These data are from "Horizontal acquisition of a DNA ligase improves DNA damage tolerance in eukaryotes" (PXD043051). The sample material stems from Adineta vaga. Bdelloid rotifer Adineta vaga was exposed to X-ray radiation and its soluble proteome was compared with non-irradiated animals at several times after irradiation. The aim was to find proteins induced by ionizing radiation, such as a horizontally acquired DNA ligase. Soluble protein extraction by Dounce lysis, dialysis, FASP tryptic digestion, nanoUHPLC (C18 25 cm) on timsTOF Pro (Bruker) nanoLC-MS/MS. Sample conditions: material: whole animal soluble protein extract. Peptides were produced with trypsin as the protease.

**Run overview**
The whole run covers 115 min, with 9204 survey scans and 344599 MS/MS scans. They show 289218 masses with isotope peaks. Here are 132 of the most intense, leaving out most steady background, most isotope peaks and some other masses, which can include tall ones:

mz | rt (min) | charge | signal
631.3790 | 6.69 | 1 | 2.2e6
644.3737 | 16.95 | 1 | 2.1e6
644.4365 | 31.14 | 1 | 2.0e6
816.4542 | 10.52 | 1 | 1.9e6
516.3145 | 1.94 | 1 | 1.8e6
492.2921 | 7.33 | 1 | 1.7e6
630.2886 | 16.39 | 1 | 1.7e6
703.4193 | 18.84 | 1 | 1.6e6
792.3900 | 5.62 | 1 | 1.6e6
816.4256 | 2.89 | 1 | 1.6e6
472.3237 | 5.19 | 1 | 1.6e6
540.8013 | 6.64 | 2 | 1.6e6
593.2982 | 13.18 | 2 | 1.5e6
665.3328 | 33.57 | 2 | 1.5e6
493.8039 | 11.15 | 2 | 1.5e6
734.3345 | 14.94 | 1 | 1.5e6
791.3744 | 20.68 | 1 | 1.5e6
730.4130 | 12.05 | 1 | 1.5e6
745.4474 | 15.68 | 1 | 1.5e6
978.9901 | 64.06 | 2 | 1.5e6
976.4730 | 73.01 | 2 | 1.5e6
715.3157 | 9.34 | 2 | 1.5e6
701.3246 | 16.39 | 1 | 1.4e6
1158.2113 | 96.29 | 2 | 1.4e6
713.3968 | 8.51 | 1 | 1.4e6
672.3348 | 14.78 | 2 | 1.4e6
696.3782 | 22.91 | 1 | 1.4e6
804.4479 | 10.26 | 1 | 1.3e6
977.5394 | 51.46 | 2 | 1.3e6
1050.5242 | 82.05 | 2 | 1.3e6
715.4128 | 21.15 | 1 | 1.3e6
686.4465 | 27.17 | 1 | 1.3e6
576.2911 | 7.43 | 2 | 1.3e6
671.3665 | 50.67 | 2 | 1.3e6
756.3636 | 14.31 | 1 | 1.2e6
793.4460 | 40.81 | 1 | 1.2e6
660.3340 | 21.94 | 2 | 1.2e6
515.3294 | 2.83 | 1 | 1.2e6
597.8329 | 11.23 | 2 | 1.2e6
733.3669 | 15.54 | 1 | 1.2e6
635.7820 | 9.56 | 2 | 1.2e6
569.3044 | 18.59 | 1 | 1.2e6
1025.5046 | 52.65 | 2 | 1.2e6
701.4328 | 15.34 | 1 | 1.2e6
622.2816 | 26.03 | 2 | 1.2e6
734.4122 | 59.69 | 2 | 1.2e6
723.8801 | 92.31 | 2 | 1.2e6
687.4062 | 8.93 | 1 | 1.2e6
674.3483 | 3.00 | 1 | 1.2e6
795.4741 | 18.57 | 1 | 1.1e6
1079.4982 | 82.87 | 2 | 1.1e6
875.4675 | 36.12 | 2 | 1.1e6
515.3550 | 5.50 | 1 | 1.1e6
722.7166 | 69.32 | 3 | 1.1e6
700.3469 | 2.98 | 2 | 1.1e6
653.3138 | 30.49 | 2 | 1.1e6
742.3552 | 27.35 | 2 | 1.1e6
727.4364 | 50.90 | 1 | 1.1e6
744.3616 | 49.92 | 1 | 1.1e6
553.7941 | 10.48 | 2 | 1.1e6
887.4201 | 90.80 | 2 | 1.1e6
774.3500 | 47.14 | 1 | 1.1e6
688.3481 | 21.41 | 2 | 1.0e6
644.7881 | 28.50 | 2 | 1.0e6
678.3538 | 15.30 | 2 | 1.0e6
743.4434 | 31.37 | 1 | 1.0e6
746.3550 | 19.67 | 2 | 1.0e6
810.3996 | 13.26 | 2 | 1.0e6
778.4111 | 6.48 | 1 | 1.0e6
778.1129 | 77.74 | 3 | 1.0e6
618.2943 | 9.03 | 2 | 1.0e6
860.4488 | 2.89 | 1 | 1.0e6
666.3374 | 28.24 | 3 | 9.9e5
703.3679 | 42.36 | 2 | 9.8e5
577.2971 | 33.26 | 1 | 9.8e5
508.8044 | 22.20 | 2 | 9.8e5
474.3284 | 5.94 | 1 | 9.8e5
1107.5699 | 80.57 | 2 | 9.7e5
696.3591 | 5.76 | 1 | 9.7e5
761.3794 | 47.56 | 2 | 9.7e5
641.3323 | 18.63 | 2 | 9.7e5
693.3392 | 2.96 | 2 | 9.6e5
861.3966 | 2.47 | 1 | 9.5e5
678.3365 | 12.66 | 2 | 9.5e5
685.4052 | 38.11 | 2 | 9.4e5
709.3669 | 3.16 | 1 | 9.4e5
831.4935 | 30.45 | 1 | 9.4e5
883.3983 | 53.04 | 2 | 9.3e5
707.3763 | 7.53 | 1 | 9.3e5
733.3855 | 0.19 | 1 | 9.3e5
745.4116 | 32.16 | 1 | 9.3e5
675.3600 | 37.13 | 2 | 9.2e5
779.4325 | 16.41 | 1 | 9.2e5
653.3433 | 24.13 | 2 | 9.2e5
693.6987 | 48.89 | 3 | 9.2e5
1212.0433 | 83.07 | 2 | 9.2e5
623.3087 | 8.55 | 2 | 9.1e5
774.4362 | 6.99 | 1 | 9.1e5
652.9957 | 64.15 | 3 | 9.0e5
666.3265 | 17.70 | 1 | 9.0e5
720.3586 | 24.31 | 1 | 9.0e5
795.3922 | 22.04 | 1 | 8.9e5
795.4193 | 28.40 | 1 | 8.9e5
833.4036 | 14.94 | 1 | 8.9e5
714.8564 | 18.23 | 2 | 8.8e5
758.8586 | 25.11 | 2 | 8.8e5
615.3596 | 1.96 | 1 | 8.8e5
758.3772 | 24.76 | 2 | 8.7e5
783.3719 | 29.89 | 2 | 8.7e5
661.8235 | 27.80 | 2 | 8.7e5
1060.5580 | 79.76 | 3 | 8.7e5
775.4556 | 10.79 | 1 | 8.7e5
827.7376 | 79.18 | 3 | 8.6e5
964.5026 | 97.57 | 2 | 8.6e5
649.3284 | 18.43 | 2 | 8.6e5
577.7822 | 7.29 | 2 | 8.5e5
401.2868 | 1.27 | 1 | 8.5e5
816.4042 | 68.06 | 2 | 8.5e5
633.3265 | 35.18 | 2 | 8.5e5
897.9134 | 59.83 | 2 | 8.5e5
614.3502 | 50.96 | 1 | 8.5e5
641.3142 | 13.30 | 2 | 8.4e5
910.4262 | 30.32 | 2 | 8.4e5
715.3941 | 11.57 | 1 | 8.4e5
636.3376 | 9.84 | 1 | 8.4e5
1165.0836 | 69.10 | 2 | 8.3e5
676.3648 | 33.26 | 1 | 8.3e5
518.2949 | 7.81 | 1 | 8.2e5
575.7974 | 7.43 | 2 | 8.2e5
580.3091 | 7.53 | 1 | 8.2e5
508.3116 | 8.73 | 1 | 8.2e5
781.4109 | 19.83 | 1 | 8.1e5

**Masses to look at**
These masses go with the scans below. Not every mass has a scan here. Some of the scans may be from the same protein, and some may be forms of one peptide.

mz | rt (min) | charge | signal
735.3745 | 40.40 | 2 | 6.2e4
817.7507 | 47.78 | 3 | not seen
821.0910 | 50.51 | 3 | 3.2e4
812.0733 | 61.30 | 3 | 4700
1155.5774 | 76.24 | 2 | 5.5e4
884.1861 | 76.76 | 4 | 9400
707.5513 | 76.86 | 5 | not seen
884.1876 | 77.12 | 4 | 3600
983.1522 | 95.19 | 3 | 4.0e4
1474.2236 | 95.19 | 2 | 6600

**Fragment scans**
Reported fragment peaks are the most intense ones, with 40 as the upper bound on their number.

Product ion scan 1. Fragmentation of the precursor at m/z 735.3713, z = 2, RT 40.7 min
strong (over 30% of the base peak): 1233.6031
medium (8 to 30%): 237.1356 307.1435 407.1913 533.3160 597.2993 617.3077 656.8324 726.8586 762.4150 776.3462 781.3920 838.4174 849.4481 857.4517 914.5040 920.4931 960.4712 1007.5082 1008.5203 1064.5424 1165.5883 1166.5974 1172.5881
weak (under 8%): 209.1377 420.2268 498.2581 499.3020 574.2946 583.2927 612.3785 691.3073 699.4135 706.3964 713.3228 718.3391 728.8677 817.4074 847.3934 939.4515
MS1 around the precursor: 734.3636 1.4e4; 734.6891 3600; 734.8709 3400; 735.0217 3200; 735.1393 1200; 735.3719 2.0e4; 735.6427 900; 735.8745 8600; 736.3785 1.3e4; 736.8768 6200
Labelled peaks: no ion series assigned
Best candidate: unidentified

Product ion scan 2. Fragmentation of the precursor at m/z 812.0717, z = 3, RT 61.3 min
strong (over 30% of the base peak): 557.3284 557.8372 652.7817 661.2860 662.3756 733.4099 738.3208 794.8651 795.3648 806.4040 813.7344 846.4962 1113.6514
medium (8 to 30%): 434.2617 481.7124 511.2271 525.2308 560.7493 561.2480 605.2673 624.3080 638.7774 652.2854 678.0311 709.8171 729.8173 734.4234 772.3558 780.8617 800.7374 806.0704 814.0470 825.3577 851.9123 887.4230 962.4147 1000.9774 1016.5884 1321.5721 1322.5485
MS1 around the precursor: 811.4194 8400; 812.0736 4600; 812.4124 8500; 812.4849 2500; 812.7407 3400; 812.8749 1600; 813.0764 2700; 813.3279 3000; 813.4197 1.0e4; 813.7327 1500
Labelled peaks:
434.2617 → y(4)
662.3756 → y(6) +LD
733.4099 → y(7) +A
846.4962 → y(8) +L
1016.5884 → y(10) +GI
1113.6514 → y(11) +P
557.3284 → y(11)^2+
825.3577 → b(8)
962.4147 → b(9) +H
481.7124 → b(9)^2+
525.2308 → b(10)^2+ +S
560.7493 → b(11)^2+ +A
1321.5721 → b(13) +SN
661.2860 → b(13)^2+
709.8171 → b(14)^2+ +P
738.3208 → b(15)^2+ +G
794.8651 → b(16)^2+ +I
1000.9774 → b(20)^2+
652.2854 → b(13)-H2O^2+
652.7817 → b(13)-NH3^2+
729.8173 → b(15)-NH3^2+
806.0704 → precursor-H2O^3+
806.4040 → precursor-NH3^3+
561.2480 → b(11)^2+ isotope
795.3648 → b(16)^2+ isotope
Best candidate: C(+39.99)SATHTALHSASNPGILALDISSK, probability 35% or another sequence or form, probability 65%
From: a variant or close relative of Pre-mRNA-processing factor 19 (BJG266_LOCUS523, A0A813PM20, Adineta steineri), if the peptide is right

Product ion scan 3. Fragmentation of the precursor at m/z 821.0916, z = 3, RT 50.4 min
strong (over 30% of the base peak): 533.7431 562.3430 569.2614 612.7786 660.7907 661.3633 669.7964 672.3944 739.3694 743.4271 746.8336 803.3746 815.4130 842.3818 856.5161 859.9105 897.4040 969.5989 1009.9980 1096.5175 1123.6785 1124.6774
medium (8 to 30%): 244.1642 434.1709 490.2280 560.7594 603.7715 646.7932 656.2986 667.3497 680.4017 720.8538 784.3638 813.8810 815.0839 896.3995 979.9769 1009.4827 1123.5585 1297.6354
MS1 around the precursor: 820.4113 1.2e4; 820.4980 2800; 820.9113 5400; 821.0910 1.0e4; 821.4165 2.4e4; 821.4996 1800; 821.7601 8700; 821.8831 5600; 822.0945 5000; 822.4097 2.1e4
Labelled peaks: no ion series assigned
Best candidate: no peptide assigned

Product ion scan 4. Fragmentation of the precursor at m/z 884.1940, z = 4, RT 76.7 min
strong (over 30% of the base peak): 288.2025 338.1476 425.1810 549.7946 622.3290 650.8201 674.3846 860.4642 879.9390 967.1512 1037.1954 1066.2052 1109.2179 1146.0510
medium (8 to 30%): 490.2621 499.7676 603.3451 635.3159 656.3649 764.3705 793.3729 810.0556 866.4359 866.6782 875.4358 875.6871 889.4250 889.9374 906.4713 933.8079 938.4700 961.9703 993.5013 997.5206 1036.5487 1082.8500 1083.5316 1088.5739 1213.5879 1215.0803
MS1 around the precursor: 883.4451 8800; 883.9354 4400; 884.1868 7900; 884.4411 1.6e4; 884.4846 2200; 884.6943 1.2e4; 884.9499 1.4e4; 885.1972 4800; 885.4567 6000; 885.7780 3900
Labelled peaks:
288.2025 → y(2) +LR
490.2621 → y(4) +SD
603.3451 → y(5) +L
674.3846 → y(6) +A
860.4642 → y(7) +W
997.5206 → y(8) +H
549.7946 → y(9)^2+ +T
1213.5879 → y(10) +D
650.8201 → y(11)^2+ +S
1146.0510 → y(21)^2+
764.3705 → y(21)^3+
810.0556 → y(22)^3+ +H
967.1512 → y(27)^3+
1037.1954 → y(29)^3+ +PI
1066.2052 → y(30)^3+ +S
1109.2179 → y(31)^3+ +E
866.4359 → y(32)^4+ +H
338.1476 → b(3) +AHE
425.1810 → b(4) +S
635.3159 → b(6) +PI
906.4713 → b(9) +TGL
993.5013 → b(10) +S
622.3290 → b(12)^2+ +LH
938.4700 → b(18)^2+
1082.8500 → b(31)^3+
656.3649 → y(6)-H2O
1088.5739 → b(11)-H2O
879.9390 → precursor-NH3^4+
Best candidate: AHESPITGLSLHPTGDYVLSSASDTHWALSDLR, probability 99%
From: a variant or close relative of Pre-mRNA-processing factor 19 (BJG266_LOCUS523, A0A813PM20, Adineta steineri)

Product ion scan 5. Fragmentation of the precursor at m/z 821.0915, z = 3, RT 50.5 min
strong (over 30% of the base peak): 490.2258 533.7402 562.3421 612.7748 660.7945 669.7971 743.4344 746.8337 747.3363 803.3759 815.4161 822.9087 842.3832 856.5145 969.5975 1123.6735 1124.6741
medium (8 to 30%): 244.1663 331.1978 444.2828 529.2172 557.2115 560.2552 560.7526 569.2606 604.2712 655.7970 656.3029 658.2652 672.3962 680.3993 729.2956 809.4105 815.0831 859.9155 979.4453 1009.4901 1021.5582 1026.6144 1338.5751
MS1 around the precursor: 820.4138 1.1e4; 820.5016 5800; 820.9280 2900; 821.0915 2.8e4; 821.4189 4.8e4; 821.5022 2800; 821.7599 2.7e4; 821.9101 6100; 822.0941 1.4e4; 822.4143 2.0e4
Labelled peaks: no ion series assigned
Best candidate: unassigned

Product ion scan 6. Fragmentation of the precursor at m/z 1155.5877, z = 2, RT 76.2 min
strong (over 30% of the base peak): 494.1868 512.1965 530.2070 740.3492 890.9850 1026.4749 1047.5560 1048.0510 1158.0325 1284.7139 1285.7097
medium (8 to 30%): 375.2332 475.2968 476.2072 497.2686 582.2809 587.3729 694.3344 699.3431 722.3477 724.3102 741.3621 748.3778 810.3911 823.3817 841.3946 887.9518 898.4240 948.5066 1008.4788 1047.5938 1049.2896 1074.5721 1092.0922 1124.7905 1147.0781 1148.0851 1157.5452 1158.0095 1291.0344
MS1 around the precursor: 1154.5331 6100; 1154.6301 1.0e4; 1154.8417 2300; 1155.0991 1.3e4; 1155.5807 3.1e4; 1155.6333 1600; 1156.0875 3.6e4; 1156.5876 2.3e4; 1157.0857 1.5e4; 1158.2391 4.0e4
Labelled peaks:
587.3729 → y(5)
1074.5721 → y(9)
1284.7139 → y(11) +PL
890.9850 → y(16)^2+
948.5066 → y(17)^2+ +D
1047.5560 → y(19)^2+ +PT
530.2070 → b(5)
740.3492 → b(7) +PI
841.3946 → b(8) +T
898.4240 → b(9) +G
1026.4749 → b(10) +Q
512.1965 → b(5)-H2O
722.3477 → b(7)-H2O
823.3817 → b(8)-H2O
1008.4788 → b(10)-H2O
1147.0781 → precursor-NH3^2+
1048.0510 → y(19)^2+ isotope
1285.7097 → y(11) isotope
Best candidate: ESPTDPITGQPLTEEQLIDVK, probability 90%
From: a variant or close relative of Pre-mRNA-processing factor 19 (BJG266_LOCUS523, A0A813PM20, Adineta steineri)

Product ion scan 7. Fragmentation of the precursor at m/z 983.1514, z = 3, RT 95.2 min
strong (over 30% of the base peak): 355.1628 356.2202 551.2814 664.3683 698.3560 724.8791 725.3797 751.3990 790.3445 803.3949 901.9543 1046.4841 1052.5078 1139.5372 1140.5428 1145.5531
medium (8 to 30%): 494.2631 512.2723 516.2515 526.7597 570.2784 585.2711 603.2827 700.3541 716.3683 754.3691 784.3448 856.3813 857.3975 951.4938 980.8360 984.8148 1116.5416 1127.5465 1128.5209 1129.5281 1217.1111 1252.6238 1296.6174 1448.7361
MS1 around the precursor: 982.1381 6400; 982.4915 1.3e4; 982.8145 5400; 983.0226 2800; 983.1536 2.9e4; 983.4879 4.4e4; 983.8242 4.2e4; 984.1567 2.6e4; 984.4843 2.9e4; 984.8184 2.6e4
Labelled peaks:
856.3813 → y(7)
1052.5078 → y(9) +PV
526.7597 → y(9)^2+
1139.5372 → y(10) +S
570.2784 → y(10)^2+
1252.6238 → y(11) +L
1448.7361 → y(13) +PV
724.8791 → y(13)^2+
901.9543 → y(16)^2+ +PEQ
951.4938 → y(17)^2+ +V
1116.5416 → y(20)^2+ +SNE
1296.6174 → y(23)^2+ +C(+57.02)SL
356.2202 → b(3) +(+42.01)-SLI
516.2515 → b(4) +C(+57.02)
603.2827 → b(5) +S
716.3683 → b(6) +L
803.3949 → b(7) +S
1046.4841 → b(9) +NE
1145.5531 → b(10) +V
585.2711 → b(5)-H2O
698.3560 → b(6)-H2O
1127.5465 → b(10)-H2O
1128.5209 → b(10)-NH3
355.1628 → int. PEQ
551.2814 → int. PEQPV
664.3683 → int. PEQPVL
725.3797 → y(13)^2+ isotope
1140.5428 → y(10) isotope
Best candidate: (+42.01)-SLIC(+57.02)SLSNEVPEQPVLSPVSGC(+57.02)IYEK, probability 90%
From: Pre-mRNA-processing factor 19 (BJG266_LOCUS523, A0A813PM20, Adineta steineri)

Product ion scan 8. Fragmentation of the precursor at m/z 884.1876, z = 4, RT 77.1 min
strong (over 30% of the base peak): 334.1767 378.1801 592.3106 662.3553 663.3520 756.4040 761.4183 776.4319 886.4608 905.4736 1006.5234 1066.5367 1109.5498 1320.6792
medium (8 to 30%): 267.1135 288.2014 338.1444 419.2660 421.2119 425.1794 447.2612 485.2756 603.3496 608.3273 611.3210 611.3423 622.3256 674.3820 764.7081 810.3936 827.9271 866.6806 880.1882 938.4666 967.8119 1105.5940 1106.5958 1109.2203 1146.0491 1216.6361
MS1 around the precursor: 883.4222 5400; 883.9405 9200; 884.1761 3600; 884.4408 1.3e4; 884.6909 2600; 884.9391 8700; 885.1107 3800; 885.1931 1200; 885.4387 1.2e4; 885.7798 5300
The same precursor as scan 4 and at about the same time. The peaks in common include scan 4's b(4), b(12)^2+, b(18)^2+, y(2), y(5), y(6), y(21)^2+ and y(31)^3+.
Labelled peaks:
288.2014 → y(2) +LR
603.3496 → y(5) +LSD
674.3820 → y(6) +A
1146.0491 → y(21)^2+
1109.2203 → y(31)^3+
338.1444 → b(3) +AHE
425.1794 → b(4) +S
1106.5958 → b(11)
622.3256 → b(12)^2+ +H
938.4666 → b(18)^2+
1109.5498 → y(31)^3+ isotope
Best candidate: AHESPITGLSLHPTGDYVLSSASDTHWALSDLR, probability 90%
From: a variant or close relative of Pre-mRNA-processing factor 19 (BJG266_LOCUS523, A0A813PM20, Adineta steineri)

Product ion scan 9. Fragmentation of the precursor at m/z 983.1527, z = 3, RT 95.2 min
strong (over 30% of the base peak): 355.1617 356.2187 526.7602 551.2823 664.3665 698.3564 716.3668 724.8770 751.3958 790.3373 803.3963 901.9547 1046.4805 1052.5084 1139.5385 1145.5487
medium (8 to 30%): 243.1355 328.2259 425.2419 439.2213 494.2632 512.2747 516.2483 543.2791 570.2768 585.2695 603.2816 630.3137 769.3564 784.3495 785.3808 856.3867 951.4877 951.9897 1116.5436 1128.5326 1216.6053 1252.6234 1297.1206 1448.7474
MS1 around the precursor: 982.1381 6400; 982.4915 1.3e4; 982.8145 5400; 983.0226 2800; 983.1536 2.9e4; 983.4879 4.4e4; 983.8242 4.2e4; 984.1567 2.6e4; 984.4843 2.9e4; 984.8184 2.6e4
The same precursor as scan 7 and at about the same time. Recurring here: that scan's y(10), y(10)^2+, y(11), y(13), y(13)^2+, y(16)^2+, y(17)^2+ and y(20)^2+.
Labelled peaks:
439.2213 → y(3) +YEK
769.3564 → y(6) +GC(+57.02)I
856.3867 → y(7) +S
1052.5084 → y(9) +PV
526.7602 → y(9)^2+
1139.5385 → y(10) +S
570.2768 → y(10)^2+
1252.6234 → y(11) +L
1448.7474 → y(13) +PV
724.8770 → y(13)^2+
901.9547 → y(16)^2+ +PEQ
951.4877 → y(17)^2+ +V
1116.5436 → y(20)^2+ +SNE
1216.6053 → y(22)^2+ +SL
243.1355 → b(2) +(+42.01)-SL
356.2187 → b(3) +I
516.2483 → b(4) +C(+57.02)
603.2816 → b(5) +S
716.3668 → b(6) +L
803.3963 → b(7) +S
1046.4805 → b(9) +NE
1145.5487 → b(10) +V
585.2695 → b(5)-H2O
698.3564 → b(6)-H2O
785.3808 → b(7)-H2O
1128.5326 → b(10)-NH3
328.2259 → a(3)
355.1617 → int. PEQ
551.2823 → int. PEQPV
664.3665 → int. PEQPVL
951.9897 → y(17)^2+ isotope
Best candidate: (+42.01)-SLIC(+57.02)SLSNEVPEQPVLSPVSGC(+57.02)IYEK, probability 99%
From: Pre-mRNA-processing factor 19 (BJG266_LOCUS523, A0A813PM20, Adineta steineri)

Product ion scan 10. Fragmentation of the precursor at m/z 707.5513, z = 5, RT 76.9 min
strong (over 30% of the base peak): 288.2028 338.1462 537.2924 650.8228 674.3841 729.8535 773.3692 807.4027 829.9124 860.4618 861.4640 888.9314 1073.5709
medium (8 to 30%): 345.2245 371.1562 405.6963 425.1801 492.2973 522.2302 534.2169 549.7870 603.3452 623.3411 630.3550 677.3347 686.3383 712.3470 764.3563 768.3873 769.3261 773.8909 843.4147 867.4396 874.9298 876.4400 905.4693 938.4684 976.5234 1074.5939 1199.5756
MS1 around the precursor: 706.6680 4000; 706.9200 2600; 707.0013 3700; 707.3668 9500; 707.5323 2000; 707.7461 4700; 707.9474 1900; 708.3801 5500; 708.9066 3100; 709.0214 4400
Same neutral mass as scan 8, at another charge and at about the same time. Recurring here: that scan's b(3), b(4), b(18)^2+, y(2), y(5) and y(6).
Labelled peaks:
288.2028 → y(2) +LR
603.3452 → y(5) +LSD
674.3841 → y(6) +A
860.4618 → y(7) +W
549.7870 → y(9)^2+ +TH
650.8228 → y(11)^2+ +SD
686.3383 → y(12)^2+ +A
729.8535 → y(13)^2+ +S
773.3692 → y(14)^2+ +S
829.9124 → y(15)^2+ +L
338.1462 → b(3) +AHE
425.1801 → b(4) +S
522.2302 → b(5) +P
807.4027 → b(16)^2+
888.9314 → b(17)^2+ +Y
938.4684 → b(18)^2+ +V
677.3347 → y(12)-H2O^2+
371.1562 → int. PTGD
534.2169 → int. PTGDY
Best candidate: AHESPITGLSLHPTGDYVLSSASDTHWALSDLR, probability 99%
From: a variant or close relative of Pre-mRNA-processing factor 19 (BJG266_LOCUS523, A0A813PM20, Adineta steineri)

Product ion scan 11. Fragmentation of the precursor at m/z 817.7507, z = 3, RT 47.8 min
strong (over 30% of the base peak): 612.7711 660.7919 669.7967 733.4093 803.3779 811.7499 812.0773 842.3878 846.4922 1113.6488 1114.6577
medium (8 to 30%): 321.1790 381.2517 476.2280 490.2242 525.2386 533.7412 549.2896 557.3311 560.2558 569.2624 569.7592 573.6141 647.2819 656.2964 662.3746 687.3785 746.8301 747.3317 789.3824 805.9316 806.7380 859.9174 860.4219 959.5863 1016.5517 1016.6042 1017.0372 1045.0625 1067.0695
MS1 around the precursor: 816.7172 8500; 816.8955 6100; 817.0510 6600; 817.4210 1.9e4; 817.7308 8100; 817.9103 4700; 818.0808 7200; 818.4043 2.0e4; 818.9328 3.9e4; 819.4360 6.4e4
Labelled peaks:
321.1790 → y(3) +SSK
549.2896 → y(5) +DI
662.3746 → y(6) +L
733.4093 → y(7) +A
846.4922 → y(8) +L
959.5863 → y(9) +I
1016.6042 → y(10) +G
1113.6488 → y(11) +P
557.3311 → y(11)^2+
1016.5517 → y(20)^2+
1067.0695 → y(21)^2+ +T
842.3878 → b(8)
490.2242 → b(9)^2+ +H
533.7412 → b(10)^2+ +S
569.2624 → b(11)^2+ +A
612.7711 → b(12)^2+ +S
669.7967 → b(13)^2+ +N
746.8301 → b(15)^2+ +PG
803.3779 → b(16)^2+ +I
859.9174 → b(17)^2+ +L
560.2558 → b(11)-H2O^2+
660.7919 → b(13)-H2O^2+
811.7499 → precursor-H2O^3+
812.0773 → precursor-NH3^3+
381.2517 → int. PGIL
569.7592 → b(11)^2+ isotope
747.3317 → b(15)^2+ isotope
860.4219 → b(17)^2+ isotope
1114.6577 → y(11) isotope
Best candidate: C(+57.02)SATHTALHSASNPGILALDISSK, probability 99%
From: a variant or close relative of Pre-mRNA-processing factor 19 (BJG266_LOCUS523, A0A813PM20, Adineta steineri)

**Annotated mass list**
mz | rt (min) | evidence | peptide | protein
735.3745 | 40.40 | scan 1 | unlabelled | -
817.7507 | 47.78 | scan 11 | C(+57.02)SATHTALHSASNPGILALDISSK | a variant or close relative of Pre-mRNA-processing factor 19 (A0A813PM20)
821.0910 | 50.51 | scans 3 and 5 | unlabelled | -
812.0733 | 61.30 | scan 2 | C(+39.99)SATHTALHSASNPGILALDISSK (only a guess) | a variant or close relative of Pre-mRNA-processing factor 19 (A0A813PM20), if the peptide is right
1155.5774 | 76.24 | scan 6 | ESPTDPITGQPLTEEQLIDVK | a variant or close relative of Pre-mRNA-processing factor 19 (A0A813PM20)
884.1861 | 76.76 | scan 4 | AHESPITGLSLHPTGDYVLSSASDTHWALSDLR | a variant or close relative of Pre-mRNA-processing factor 19 (A0A813PM20)
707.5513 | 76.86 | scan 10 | AHESPITGLSLHPTGDYVLSSASDTHWALSDLR | a variant or close relative of Pre-mRNA-processing factor 19 (A0A813PM20)
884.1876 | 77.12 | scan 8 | AHESPITGLSLHPTGDYVLSSASDTHWALSDLR | a variant or close relative of Pre-mRNA-processing factor 19 (A0A813PM20)
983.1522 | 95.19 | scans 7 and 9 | (+42.01)-SLIC(+57.02)SLSNEVPEQPVLSPVSGC(+57.02)IYEK | Pre-mRNA-processing factor 19 (A0A813PM20)
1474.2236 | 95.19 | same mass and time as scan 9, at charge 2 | (+42.01)-SLIC(+57.02)SLSNEVPEQPVLSPVSGC(+57.02)IYEK | Pre-mRNA-processing factor 19 (A0A813PM20)

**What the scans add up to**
- Scans 4, 6, 7, 8, 9, 10 and 11: 4 peptides of Pre-mRNA-processing factor 19 (BJG266_LOCUS523, A0A813PM20, Adineta steineri) or of its close relatives. Scan 2 may belong here too.